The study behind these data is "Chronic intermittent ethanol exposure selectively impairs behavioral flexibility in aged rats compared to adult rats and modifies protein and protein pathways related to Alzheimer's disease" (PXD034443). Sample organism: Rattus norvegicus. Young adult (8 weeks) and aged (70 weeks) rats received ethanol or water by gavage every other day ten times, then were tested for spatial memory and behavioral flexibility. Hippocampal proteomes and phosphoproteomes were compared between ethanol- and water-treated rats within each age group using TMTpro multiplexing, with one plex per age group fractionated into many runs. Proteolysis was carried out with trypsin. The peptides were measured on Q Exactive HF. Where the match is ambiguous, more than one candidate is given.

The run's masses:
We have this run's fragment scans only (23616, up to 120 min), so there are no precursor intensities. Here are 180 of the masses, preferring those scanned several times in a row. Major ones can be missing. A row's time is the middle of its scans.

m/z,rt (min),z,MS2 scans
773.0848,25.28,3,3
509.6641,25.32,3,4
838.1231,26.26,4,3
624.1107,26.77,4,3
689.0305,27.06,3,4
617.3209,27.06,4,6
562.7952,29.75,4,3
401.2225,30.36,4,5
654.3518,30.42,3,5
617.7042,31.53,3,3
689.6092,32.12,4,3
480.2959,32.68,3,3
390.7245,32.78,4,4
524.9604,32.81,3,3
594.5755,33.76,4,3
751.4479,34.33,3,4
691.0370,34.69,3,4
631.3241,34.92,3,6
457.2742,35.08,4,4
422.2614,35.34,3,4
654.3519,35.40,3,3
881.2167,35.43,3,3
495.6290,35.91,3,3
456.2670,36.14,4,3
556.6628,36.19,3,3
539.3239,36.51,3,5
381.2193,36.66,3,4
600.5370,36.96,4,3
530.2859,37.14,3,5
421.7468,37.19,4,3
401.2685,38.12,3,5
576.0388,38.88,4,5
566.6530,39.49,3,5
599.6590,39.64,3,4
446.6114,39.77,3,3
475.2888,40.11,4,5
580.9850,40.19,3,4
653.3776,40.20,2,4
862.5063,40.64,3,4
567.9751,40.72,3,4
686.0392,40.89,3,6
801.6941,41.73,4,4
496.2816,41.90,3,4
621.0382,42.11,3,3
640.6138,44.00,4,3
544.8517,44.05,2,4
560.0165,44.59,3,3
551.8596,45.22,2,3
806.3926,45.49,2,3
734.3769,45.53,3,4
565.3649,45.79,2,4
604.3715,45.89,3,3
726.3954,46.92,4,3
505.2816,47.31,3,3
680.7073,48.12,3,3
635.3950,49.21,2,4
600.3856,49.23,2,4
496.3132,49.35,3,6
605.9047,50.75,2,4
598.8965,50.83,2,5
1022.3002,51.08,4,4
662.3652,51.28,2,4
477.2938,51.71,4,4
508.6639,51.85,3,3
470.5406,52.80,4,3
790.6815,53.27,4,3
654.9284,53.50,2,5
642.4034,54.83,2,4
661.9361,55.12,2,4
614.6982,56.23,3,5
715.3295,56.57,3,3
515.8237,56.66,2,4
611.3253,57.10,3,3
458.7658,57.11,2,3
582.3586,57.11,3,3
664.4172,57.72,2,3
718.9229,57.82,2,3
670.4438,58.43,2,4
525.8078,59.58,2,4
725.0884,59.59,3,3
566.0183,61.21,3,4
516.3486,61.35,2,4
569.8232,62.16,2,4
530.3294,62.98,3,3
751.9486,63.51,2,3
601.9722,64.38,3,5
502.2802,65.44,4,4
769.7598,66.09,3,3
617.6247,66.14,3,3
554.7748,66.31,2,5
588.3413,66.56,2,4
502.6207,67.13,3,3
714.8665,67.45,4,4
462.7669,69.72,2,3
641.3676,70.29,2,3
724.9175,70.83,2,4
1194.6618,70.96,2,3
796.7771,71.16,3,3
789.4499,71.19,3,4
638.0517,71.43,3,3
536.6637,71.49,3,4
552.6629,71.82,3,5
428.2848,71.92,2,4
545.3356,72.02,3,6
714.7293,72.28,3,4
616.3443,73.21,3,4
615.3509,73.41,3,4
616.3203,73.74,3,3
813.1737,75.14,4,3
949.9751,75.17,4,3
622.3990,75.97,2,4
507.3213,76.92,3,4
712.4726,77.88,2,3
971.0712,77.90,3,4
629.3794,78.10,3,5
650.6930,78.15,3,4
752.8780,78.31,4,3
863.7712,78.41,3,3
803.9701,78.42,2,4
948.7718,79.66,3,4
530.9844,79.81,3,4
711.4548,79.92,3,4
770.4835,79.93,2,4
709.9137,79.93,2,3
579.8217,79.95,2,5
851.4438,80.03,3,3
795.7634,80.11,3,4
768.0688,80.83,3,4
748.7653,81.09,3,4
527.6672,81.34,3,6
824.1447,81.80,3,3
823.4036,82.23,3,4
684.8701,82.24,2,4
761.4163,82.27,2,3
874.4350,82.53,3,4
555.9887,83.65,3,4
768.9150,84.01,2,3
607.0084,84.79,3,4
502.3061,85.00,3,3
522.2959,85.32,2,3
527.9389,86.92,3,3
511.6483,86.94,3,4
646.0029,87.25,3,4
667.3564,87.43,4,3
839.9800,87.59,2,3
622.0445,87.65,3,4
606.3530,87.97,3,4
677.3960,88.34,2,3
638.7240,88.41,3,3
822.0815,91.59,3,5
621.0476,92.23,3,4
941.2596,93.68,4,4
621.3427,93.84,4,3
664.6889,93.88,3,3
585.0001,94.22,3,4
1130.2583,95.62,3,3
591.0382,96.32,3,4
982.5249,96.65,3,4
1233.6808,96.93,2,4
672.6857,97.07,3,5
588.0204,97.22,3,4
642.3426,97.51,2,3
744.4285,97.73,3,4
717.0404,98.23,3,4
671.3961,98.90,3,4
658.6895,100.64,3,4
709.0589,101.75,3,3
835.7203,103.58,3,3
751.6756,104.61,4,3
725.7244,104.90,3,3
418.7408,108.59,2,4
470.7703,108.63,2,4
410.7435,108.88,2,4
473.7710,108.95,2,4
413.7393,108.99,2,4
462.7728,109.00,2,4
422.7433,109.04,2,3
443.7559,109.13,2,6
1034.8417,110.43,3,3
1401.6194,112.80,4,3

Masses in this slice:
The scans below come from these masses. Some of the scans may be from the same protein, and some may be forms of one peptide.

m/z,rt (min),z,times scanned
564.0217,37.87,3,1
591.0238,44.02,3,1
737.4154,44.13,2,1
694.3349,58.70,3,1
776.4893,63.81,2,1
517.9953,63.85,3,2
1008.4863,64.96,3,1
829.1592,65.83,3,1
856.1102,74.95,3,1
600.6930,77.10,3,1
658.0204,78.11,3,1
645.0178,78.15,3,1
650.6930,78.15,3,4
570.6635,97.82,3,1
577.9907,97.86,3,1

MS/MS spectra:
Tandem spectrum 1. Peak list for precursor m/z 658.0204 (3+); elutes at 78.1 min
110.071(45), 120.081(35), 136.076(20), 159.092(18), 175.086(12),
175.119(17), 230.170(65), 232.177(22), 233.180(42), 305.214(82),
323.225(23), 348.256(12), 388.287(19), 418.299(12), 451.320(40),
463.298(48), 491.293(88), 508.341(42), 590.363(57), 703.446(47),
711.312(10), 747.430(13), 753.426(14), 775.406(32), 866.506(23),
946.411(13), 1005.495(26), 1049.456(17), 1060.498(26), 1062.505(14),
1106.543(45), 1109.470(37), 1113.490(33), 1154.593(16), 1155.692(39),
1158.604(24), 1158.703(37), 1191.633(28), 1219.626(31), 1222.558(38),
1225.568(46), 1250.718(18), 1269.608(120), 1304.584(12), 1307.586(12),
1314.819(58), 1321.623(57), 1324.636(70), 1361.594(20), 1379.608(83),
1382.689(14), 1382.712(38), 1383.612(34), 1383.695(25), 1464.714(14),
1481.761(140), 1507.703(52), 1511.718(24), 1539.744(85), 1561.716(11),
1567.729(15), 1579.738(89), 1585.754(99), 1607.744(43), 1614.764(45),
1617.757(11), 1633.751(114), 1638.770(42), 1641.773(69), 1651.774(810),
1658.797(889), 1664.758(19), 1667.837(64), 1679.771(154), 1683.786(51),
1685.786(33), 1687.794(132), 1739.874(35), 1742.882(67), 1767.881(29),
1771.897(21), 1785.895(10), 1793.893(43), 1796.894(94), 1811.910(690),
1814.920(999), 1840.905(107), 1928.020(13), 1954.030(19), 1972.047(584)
Plausible peptides:
1. [TMTpro]-WVIYTTEMNGK[TMTpro] and a sodium ion in place of a proton (+21.982 Da), position not fixed by the fragments (low)
Fragment ions:
  1972.047 prec
  1481.761 y10
  1269.608 y8
  491.293 b1
  305.214 whole tag
  590.363 b2
  463.298 a1
  703.446 b3
  1106.543 y7
  508.341 y2
  451.320 y1
  1219.626 b7
  1191.633 a7
  1005.495 y6
  866.506 b4
  136.076 imm Y
  159.092 imm W
  1382.689 y9
  1464.714 b9
  753.426 y4

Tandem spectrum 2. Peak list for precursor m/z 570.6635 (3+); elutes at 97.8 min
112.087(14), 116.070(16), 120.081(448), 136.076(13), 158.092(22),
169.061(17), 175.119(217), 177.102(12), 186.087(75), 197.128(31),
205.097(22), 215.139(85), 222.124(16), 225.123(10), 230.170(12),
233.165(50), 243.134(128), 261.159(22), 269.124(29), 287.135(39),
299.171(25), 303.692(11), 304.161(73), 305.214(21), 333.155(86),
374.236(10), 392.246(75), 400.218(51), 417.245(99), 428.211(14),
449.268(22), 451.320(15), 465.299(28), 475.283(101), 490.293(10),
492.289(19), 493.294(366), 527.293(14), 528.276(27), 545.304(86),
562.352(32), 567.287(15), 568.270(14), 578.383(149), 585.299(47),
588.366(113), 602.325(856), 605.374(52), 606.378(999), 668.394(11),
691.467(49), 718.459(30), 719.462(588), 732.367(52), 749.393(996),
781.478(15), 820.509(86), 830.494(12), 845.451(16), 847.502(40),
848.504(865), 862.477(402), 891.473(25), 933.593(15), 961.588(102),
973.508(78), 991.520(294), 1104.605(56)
Plausible peptides:
1. [TMTpro]-STLLELFGQIER (very high)
Fragment ions:
  606.378 b3
  749.393 y6
  848.504 b5
  602.325 y5
  719.462 b4
  120.081 imm F
  862.477 y7
  493.294 b2
  991.520 y8
  175.119 y1
  578.383 a3
  243.134 internal LE
  588.366 b3-18
  961.588 b6
  475.283 b2-18
  417.245 y3
  820.509 a5
  545.304 y4
  333.155 internal FGQ
  215.139 internal TL
  973.508 y8-18
  186.087 internal GQ
  392.246 b1
  304.161 y2
  1104.605 y9
  732.367 y6-17
  400.218 y3-17
  233.165 internal LF-28
  691.467 a4
  585.299 y5-17
  287.135 y2-17
  197.128 internal TL-18
  465.299 a2
  528.276 y4-17
  299.171 internal GQI
  158.092 y1-17
  205.097 internal FG
  261.159 internal LF
  305.214 whole tag
  845.451 y7-17
  933.593 a6
  527.293 y4-18
  112.087 imm R-17
  428.211 internal GQIE
  177.102 internal FG-28
  830.494 b5-18
  225.123 internal LE-18

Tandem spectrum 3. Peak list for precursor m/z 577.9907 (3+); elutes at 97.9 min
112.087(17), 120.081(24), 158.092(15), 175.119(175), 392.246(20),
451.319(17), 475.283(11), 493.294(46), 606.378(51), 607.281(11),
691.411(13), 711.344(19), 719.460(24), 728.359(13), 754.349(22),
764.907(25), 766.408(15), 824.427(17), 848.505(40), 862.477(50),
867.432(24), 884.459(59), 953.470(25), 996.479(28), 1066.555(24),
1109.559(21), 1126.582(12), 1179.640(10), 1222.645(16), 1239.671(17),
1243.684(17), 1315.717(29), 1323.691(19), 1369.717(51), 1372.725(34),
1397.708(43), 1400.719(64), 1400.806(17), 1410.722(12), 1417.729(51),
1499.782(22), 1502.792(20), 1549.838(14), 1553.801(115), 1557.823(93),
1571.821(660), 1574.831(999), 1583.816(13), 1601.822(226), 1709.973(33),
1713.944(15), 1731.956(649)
Against scan 2, this peptide measures about 21.98 Da heavier. Recurring here: that scan's b1, b2, b3, b4, y1 and y7. Moved by the same mass: scan 2's y9 to 1126.582.
Plausible peptides:
1. [TMTpro]-STLLELFGQIER + a sodium ion in place of a proton (+21.982 Da) (site open) (high)
Fragment ions:
  1731.956 prec
  175.119 y1
  606.378 b3
  862.477 y7
  493.294 b2
  1315.717 b9
  996.479 y8-17
  120.081 imm F
  719.460 b4
  1109.559 y9-17
  392.246 b1
  1323.691 y11-17
  1239.671 y10
  112.087 imm R-17
  1222.645 y10-17
  158.092 y1-17
  1126.582 y9
  475.283 b2-18

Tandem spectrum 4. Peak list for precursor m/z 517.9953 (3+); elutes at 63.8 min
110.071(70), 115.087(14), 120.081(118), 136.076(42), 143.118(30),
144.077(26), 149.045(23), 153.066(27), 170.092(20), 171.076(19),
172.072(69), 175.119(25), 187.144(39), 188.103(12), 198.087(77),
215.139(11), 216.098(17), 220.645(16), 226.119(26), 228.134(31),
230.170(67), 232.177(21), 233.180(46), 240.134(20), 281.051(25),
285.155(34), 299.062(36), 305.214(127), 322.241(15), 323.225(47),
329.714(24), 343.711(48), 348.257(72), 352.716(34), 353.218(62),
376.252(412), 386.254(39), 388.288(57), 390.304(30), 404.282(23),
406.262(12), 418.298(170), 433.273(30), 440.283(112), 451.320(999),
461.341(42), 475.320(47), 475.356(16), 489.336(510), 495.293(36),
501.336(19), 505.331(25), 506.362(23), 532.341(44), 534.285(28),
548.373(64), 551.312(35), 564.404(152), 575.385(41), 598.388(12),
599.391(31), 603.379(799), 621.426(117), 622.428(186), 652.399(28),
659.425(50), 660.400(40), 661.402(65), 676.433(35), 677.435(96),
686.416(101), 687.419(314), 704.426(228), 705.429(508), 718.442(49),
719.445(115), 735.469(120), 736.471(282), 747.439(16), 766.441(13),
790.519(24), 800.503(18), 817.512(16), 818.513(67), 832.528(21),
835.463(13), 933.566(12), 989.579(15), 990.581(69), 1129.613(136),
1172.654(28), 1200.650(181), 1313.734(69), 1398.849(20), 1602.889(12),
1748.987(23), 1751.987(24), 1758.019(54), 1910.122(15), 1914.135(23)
Plausible peptides:
1. [TMTpro]-AINTLNGLK[TMTpro] (very high)
Fragment ions:
  451.320 y1
  603.379 b3
  489.336 b2
  376.252 b1
  704.426 b4
  564.404 y2
  305.214 whole tag
  735.469 y4
  621.426 y3
  686.416 b4-18
  198.087 internal NT-18
  348.257 a1
  172.072 internal NG
  718.442 y4-17
  461.341 a2
  575.385 a3
  187.144 internal TL-28
  676.433 a4
  285.155 internal LNG
  228.134 internal IN
  144.077 internal NG-28
  216.098 internal NT
  817.512 b5
  188.103 internal NT-28
  215.139 internal TL

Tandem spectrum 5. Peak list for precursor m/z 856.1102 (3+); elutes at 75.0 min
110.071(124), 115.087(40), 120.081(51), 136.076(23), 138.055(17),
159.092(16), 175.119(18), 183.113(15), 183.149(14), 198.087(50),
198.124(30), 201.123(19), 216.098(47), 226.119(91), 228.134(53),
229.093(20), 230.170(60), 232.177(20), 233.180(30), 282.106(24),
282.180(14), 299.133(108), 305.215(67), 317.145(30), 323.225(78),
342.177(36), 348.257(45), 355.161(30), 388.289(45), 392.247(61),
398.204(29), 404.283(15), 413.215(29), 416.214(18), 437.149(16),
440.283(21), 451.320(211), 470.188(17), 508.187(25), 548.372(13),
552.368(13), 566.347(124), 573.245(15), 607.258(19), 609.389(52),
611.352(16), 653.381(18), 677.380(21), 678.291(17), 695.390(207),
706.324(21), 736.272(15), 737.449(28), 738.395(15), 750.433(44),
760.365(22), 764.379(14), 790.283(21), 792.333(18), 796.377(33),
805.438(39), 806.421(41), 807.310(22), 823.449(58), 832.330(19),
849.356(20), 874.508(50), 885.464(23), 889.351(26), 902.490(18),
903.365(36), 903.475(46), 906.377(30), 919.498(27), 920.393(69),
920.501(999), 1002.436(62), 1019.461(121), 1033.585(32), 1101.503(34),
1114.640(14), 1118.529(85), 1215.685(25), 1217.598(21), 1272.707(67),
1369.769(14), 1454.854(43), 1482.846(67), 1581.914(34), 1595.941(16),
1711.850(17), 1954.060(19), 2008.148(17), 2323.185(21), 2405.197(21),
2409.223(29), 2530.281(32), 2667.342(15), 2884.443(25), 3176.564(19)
Plausible peptides:
1. INNAC[Carbamidomethyl]FEAVVVTNTIPQEDK[TMTpro] (very high)
Fragment ions:
  920.501 y5
  451.320 y1
  695.390 y3
  566.347 y2
  1019.461 b9
  299.133 internal TNT-18
  226.119 internal PQ
  1118.529 b10
  920.393 b8
  305.215 whole tag
  1002.436 b9-17
  823.449 y4
  228.134 b2
  120.081 imm F
  198.087 internal TN-18
  216.098 internal TN
  903.475 y5-17
  806.421 y4-17
  805.438 y4-18
  342.177 b3
  903.365 b8-17
  1101.503 b10-17
  1033.585 y6
  198.124 internal PQ-28
  317.145 internal TNT
  355.161 internal PQE
  413.215 b4
  508.187 internal AC[Carbamidomethyl]FE
  677.380 y3-18
  1217.598 b11
  849.356 b7
  229.093 internal NN
  832.330 b7-17
  201.123 internal VT
  416.214 internal VTNT
  902.490 y5-18
  470.188 internal PQED
  437.149 internal C[Carbamidomethyl]FE
  183.113 internal VT-18
  573.245 b5

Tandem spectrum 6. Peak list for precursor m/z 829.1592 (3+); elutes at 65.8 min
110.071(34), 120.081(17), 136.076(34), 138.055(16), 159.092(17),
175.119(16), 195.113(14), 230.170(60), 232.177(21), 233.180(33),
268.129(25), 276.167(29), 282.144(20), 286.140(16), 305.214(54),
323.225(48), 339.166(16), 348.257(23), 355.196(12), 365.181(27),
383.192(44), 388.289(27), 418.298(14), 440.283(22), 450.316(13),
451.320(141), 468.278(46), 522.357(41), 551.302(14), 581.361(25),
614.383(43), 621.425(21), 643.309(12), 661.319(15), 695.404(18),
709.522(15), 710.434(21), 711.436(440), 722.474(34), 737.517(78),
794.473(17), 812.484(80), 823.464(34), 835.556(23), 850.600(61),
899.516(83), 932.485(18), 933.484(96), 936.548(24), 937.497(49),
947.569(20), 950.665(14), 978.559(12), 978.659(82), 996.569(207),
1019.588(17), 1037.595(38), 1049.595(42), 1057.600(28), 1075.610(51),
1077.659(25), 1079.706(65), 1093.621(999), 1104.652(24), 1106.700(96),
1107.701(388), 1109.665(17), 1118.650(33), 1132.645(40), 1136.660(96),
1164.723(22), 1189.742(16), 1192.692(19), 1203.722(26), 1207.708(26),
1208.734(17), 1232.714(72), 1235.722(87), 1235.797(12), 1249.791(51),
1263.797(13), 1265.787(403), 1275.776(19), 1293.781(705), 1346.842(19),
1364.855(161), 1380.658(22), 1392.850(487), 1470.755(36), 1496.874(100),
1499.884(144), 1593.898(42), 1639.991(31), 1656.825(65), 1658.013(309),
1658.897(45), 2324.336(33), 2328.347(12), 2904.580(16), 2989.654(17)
Plausible peptides:
1. [TMTpro]-K[TMTpro]IQEWVPPSTPYK[TMTpro] (very high)
Fragment ions:
  1093.621 y7
  1293.781 b5
  1392.850 b6
  711.436 y3
  1265.787 a5
  1107.701 b4
  996.569 y6
  1364.855 a6
  451.320 y1
  899.516 y5
  978.659 b3
  812.484 y4
  737.517 b1
  1079.706 a4
  850.600 b2
  305.214 whole tag
  1075.610 y7-18
  383.192 internal PPST
  614.383 y2
  136.076 imm Y
  268.129 internal PST-18
  936.548 b11^2+
  282.144 internal PPS
  1192.692 y8
  1275.776 b5-18
  159.092 imm W
  794.473 y4-18
  286.140 internal PST
  709.522 a1
  950.665 a3
  195.113 internal PP
  643.309 internal PPSTPY
  978.559 y6-18

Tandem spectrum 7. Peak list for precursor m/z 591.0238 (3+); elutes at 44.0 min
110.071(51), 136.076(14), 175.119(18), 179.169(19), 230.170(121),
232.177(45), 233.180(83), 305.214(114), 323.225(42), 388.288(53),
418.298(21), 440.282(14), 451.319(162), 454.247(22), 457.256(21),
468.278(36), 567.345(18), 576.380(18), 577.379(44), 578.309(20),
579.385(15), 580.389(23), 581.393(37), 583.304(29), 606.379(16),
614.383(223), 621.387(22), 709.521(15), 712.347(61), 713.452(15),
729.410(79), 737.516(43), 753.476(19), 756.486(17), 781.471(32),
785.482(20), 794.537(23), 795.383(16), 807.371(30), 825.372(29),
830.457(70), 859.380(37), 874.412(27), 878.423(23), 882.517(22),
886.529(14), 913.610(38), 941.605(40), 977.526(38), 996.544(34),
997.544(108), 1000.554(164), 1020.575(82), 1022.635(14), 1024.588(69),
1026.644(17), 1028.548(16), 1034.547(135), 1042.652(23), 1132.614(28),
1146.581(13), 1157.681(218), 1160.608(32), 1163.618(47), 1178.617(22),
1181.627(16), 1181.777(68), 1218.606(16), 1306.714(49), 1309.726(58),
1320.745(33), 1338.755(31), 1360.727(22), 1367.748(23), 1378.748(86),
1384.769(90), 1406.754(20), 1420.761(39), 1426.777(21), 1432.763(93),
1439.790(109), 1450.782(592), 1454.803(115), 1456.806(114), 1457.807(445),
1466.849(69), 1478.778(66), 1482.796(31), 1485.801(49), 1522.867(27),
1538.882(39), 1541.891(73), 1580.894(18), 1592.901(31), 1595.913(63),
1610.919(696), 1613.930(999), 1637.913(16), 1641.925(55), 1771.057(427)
Plausible peptides:
1. [TMTpro]-K[TMTpro]GFTDYK[TMTpro] (high)
Fragment ions:
  1771.057 prec
  614.383 y2
  1157.681 b5
  451.319 y1
  1034.547 y6
  305.214 whole tag
  729.410 y3
  830.457 y4
  737.516 b1
  941.605 b3
  977.526 y5
  913.610 a3
  1320.745 b6
  794.537 b2
  1042.652 b4
  709.521 a1
  136.076 imm Y

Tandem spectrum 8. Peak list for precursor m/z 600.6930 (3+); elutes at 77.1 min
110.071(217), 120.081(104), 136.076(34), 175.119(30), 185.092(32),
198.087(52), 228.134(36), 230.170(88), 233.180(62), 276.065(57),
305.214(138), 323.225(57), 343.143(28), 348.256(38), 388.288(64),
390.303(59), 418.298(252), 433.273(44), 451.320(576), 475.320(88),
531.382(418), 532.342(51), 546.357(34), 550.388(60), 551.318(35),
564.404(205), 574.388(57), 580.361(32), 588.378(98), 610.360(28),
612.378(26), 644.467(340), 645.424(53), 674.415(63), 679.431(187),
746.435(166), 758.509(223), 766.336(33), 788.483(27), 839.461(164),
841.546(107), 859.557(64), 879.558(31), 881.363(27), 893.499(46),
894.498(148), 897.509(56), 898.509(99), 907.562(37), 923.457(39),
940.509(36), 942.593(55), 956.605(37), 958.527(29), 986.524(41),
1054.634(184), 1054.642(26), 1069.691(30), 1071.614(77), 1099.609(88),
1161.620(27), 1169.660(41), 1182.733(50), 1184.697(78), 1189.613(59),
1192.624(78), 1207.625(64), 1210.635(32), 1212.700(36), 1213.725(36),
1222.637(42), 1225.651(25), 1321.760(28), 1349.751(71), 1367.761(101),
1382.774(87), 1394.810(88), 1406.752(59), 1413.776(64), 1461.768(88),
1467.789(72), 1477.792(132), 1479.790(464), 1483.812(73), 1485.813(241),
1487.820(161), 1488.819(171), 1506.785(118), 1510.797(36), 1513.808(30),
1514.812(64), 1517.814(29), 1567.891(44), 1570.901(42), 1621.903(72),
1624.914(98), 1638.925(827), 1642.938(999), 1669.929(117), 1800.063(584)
Plausible peptides: unidentified

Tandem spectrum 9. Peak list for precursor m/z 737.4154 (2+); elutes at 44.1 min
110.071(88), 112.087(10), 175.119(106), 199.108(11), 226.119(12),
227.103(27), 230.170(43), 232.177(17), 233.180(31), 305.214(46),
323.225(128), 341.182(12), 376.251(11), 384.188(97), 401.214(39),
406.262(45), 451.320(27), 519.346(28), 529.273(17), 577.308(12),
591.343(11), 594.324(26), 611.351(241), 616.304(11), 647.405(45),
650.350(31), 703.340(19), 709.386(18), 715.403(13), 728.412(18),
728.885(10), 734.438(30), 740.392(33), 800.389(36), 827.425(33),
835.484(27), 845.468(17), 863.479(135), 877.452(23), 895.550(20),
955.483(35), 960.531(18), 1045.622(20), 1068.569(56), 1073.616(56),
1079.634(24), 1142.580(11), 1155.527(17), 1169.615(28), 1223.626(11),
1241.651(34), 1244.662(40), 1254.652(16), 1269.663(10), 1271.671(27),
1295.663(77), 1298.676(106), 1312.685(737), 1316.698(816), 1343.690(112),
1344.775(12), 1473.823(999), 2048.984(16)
Plausible peptides:
1. [TMTpro]-TLQSEPLPER (very high)
Fragment ions:
  1473.823 prec
  611.351 y5
  863.479 b5
  175.119 y1
  384.188 y3-17
  1073.616 b7
  1068.569 y9
  305.214 whole tag
  406.262 b1
  647.405 b3
  401.214 y3
  955.483 y8
  827.425 y7
  740.392 y6
  734.438 b4
  519.346 b2
  835.484 a5
  594.324 y5-17
  1045.622 a7
  960.531 b6
  728.412 prec-18^2+
  845.468 b5-18
  112.087 imm R-17

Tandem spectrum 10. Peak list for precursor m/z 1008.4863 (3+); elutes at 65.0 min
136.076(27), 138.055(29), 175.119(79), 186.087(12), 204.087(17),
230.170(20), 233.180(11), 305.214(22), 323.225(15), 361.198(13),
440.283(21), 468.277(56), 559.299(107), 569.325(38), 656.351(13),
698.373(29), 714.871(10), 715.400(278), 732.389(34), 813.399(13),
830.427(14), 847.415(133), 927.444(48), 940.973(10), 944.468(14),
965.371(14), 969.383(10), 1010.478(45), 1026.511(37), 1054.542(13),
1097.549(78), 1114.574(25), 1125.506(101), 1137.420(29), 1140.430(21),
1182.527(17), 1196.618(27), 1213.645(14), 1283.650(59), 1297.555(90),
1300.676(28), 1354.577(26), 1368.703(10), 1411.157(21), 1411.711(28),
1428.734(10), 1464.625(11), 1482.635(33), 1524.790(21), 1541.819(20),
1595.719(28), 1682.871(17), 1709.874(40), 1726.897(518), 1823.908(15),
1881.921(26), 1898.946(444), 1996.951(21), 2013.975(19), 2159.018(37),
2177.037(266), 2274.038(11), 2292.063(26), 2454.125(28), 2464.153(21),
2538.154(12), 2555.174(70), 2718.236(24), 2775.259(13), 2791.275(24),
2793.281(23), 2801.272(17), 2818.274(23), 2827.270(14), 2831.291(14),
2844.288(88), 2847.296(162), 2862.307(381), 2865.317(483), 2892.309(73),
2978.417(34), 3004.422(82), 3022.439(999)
Plausible peptides:
1. [TMTpro]-YTYDYDGDGQLQSVAVNDRPTWR (very high)
Fragment ions:
  1726.897 y15
  1898.946 y17
  715.400 y5
  2177.037 y19
  847.415 b4
  559.299 y4
  1125.506 b6
  1297.555 b8
  175.119 y1
  1097.549 y9-17
  1283.650 y11-17
  468.277 b1
  927.444 y7-17
  1010.478 b5
  1709.874 y15-17
  569.325 b2
  2159.018 y19-18
  1026.511 y8-17
  732.389 b3
  1482.635 b10
  698.373 y5-17
  1411.711 y12-17
  1300.676 y11
  1595.719 b11
  1196.618 y10-17
  136.076 imm Y
  1354.577 b9
  1881.921 y17-17
  2292.063 y20
  1114.574 y9
  305.214 whole tag
  440.283 a1
  1524.790 y13-17
  1996.951 y18-17
  1541.819 y13
  2013.975 y18
  1182.527 b7
  1823.908 y16-18
  1213.645 y10
  944.468 y7
  830.427 y6
  813.399 y6-17
  361.198 y2
  2538.154 y22-18
  186.087 internal GQ
  2274.038 y20-18
  1464.625 b10-18
  1428.734 y12
  940.973 y17-18^2+
  714.871 y12^2+

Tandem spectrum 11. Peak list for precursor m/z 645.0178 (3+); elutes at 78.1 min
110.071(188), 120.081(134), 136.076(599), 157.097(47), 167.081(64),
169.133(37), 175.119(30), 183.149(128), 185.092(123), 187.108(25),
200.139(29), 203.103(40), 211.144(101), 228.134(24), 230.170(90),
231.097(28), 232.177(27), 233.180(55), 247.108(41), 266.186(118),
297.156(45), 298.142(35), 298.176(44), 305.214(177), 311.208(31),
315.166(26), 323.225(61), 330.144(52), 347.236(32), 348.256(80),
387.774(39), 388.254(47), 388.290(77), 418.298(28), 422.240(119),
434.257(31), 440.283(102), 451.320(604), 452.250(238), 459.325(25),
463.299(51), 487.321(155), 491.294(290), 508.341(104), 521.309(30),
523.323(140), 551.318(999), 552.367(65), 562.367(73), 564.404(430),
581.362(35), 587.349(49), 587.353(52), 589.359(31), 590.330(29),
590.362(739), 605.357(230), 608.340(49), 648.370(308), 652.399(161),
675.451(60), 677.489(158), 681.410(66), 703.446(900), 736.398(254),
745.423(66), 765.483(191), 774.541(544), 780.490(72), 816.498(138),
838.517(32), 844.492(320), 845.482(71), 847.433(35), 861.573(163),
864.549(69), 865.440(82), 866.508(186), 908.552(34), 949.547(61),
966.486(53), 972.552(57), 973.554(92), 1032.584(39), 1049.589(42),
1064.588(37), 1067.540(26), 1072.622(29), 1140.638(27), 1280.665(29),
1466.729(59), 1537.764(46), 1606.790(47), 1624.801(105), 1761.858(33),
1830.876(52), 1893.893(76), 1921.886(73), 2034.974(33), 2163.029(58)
Plausible peptides:
1. [TMTpro]-WVIYTTEMN[Ammonia-loss]GK[TMTpro] (moderate)
Fragment ions:
  703.446 b3
  590.362 b2
  451.320 y1
  136.076 imm Y
  491.294 b1
  736.398 y4
  605.357 y3
  866.508 b4
  305.214 whole tag
  508.341 y2
  865.440 y5
  562.367 a2
  949.547 b5-18
  675.451 a3
  966.486 y6
  463.299 a1
  587.349 y3-18
  847.433 y5-18
  838.517 a4
  1067.540 y7

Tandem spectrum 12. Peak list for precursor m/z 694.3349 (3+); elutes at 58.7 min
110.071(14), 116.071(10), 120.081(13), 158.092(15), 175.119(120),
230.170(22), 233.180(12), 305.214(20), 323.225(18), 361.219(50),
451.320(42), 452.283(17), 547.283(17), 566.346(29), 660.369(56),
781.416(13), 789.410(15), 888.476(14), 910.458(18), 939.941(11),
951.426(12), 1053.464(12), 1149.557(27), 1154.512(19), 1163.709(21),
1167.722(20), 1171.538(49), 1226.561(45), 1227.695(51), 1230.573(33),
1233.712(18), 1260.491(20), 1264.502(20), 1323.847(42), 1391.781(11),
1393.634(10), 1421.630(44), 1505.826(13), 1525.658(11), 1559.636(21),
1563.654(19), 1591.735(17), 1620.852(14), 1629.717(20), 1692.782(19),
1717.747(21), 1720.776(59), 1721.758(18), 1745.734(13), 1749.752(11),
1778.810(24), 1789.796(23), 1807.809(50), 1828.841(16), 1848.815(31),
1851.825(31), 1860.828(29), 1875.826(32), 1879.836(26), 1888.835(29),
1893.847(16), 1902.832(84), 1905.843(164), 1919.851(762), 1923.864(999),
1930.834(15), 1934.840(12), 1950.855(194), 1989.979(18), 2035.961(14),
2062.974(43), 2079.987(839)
Plausible peptides:
1. [TMTpro]-FSNQETC[Carbamidomethyl]VEIGESVR and a sodium ion in place of a proton (+21.982 Da), position not fixed by the fragments (low)
Fragment ions:
  175.119 y1
  1720.776 b12
  660.369 y6
  361.219 y3
  1807.809 b13
  1421.630 b9
  1149.557 y10
  1789.796 b13-18
  1629.717 y14
  305.214 whole tag
  1692.782 a12
  1591.735 b11
  452.283 b1
  547.283 y5
  789.410 y7
  158.092 y1-17
  888.476 y8
  781.416 b4
  120.081 imm F
  1525.658 y13-17
  1393.634 a9

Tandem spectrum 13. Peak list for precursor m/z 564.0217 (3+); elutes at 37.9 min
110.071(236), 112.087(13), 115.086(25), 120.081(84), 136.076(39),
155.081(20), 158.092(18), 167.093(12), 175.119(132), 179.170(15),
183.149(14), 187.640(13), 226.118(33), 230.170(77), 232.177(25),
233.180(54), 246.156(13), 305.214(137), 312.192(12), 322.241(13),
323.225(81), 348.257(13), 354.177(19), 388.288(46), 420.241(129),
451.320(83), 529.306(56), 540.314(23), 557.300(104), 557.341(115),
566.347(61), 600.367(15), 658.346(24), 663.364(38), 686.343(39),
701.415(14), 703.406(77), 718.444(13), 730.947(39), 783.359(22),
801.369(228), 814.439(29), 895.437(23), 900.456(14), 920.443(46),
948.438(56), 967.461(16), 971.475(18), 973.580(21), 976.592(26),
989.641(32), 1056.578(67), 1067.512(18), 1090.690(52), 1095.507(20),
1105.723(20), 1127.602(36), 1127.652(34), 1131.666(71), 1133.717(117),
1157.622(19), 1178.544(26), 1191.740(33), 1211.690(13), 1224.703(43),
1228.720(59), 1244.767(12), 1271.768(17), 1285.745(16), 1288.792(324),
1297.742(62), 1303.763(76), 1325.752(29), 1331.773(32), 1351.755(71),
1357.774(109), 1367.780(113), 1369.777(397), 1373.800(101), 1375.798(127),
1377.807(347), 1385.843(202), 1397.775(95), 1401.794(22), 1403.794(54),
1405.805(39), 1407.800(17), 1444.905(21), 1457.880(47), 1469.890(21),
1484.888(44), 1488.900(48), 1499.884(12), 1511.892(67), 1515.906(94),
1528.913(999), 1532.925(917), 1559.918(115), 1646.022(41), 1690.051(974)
Plausible peptides:
1. [TMTpro]-PPTTK[TMTpro]PLTAR (high)
Fragment ions:
  1690.051 prec
  1288.792 y9
  305.214 whole tag
  175.119 y1
  1133.717 b5
  557.341 y5
  1090.690 y7
  1191.740 y8
  989.641 y6
  540.314 y5-17
  1444.905 b8
  1105.723 a5
  158.092 y1-17
  1271.768 y9-17
  600.367 b3
  701.415 b4
  112.087 imm R-17
  246.156 y2

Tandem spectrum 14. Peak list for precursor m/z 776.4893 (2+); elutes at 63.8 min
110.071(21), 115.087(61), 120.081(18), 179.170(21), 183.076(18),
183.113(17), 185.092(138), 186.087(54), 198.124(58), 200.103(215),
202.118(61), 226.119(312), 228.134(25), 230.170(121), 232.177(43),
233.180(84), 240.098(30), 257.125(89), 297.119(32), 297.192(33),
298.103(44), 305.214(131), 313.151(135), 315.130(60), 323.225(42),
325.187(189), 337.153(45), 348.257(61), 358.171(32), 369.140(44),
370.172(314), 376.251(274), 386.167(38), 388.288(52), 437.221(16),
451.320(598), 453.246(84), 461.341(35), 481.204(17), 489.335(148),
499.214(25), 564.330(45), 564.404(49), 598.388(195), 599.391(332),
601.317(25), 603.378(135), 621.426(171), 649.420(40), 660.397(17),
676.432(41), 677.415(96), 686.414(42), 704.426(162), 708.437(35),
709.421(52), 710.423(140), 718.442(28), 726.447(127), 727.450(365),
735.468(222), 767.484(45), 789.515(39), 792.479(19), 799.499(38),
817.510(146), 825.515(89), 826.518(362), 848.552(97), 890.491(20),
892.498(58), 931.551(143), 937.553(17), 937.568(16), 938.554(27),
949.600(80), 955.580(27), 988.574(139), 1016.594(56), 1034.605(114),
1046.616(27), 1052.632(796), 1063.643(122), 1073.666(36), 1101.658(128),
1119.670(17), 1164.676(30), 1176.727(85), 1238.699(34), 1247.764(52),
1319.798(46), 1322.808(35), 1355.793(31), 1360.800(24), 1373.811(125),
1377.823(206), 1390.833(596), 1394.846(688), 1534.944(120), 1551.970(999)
The same neutral mass as scan 4, in a different charge state and at about the same time. Shared peaks include that scan's b2, b3, b4, b5, y1, y2, y3 and y4.
Plausible peptides:
1. [TMTpro]-AINTLNGLK[TMTpro] (very high)
Fragment ions:
  1551.970 prec
  451.320 y1
  376.251 b1
  735.468 y4
  621.426 y3
  704.426 b4
  489.335 b2
  817.510 b5
  931.551 b6
  988.574 b7
  603.378 b3
  305.214 whole tag
  1101.658 b8
  1063.643 y7
  848.552 y5
  1176.727 y8
  949.600 y6
  348.257 a1
  564.404 y2
  767.484 prec-18^2+
  686.414 b4-18
  676.432 a4
  789.515 a5
  799.499 b5-18
  1073.666 a8
  461.341 a2
  718.442 y4-17
  1046.616 y7-17

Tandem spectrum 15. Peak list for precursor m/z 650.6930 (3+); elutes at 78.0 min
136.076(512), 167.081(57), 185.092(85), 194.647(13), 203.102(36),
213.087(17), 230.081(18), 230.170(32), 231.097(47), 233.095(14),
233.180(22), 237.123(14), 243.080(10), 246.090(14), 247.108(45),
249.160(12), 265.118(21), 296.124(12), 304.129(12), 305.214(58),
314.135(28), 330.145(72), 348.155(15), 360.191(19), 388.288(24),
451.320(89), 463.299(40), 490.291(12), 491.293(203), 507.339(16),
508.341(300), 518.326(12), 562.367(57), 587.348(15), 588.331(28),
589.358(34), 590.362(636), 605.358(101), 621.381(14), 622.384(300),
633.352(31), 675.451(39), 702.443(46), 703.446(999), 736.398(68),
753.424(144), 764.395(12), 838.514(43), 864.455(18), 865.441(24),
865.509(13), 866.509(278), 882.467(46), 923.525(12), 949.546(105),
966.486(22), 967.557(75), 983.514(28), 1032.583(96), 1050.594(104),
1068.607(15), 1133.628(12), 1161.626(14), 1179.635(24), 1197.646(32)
Plausible peptides:
1. [TMTpro]-WVIYTTEMNGK[TMTpro] (very high)
Fragment ions:
  703.446 b3
  590.362 b2
  136.076 imm Y
  622.384 y3
  508.341 y2
  866.509 b4
  491.293 b1
  753.424 y4
  949.546 b5-18
  1050.594 b6-18
  605.358 y3-17
  451.320 y1
  185.092 internal TT-18
  967.557 b5
  736.398 y4-17
  305.214 whole tag
  562.367 a2
  231.097 internal TE
  882.467 y5
  247.108 internal YT-18
  838.514 a4
  463.299 a1
  675.451 a3
  203.102 internal TT
  1197.646 b7
  983.514 y6
  1179.635 b7-18
  865.441 y5-17
  966.486 y6-17
  265.118 internal YT
  864.455 y5-18
  213.087 internal TE-18
  1068.607 b6
  237.123 internal YT-28
  246.090 internal MN

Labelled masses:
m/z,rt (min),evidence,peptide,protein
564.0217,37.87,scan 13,[TMTpro]-PPTTK[TMTpro]PLTAR,Ndufa12
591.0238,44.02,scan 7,[TMTpro]-K[TMTpro]GFTDYK[TMTpro],Hexa
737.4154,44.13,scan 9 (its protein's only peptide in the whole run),[TMTpro]-TLQSEPLPER,Stau1 (rests on one peptide)
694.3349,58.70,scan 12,[TMTpro]-FSNQETC[Carbamidomethyl]VEIGESVR + a sodium ion in place of a proton (+21.982 Da) (site open) (only a guess),"Prps1, if the peptide is right"
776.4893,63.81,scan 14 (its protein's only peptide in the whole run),[TMTpro]-AINTLNGLK[TMTpro],Elavl3 (rests on one peptide)
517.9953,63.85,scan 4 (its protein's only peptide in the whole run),[TMTpro]-AINTLNGLK[TMTpro],Elavl3 (rests on one peptide)
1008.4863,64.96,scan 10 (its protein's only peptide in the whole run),[TMTpro]-YTYDYDGDGQLQSVAVNDRPTWR,Tenm2 (rests on one peptide)
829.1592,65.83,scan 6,[TMTpro]-K[TMTpro]IQEWVPPSTPYK[TMTpro],Ndufa12
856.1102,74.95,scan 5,INNAC[Carbamidomethyl]FEAVVVTNTIPQEDK[TMTpro],Prps1
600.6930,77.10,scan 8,not assigned,-
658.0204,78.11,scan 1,[TMTpro]-WVIYTTEMNGK[TMTpro] with a sodium ion in place of a proton (+21.982 Da) (unlocalised) (only a guess),"Ndufa12, if the peptide is right"
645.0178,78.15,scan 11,[TMTpro]-WVIYTTEMN[Ammonia-loss]GK[TMTpro] (uncertain),"Ndufa12, if the peptide is right"
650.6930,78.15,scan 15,[TMTpro]-WVIYTTEMNGK[TMTpro],Ndufa12
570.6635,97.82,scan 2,[TMTpro]-STLLELFGQIER,Wdr37
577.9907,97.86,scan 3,[TMTpro]-STLLELFGQIER with a sodium ion in place of a proton (+21.982 Da); the site is not settled,Wdr37

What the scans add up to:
- Scans 6, 13 and 15: 3 peptides of NADH dehydrogenase [ubiquinone] 1 alpha subcomplex subunit 12 (Ndufa12, F1LXA0). These scans cover residues 65-75, 101-110 and 137-149 of its 149 residues. Scans 1 and 11 may belong here too.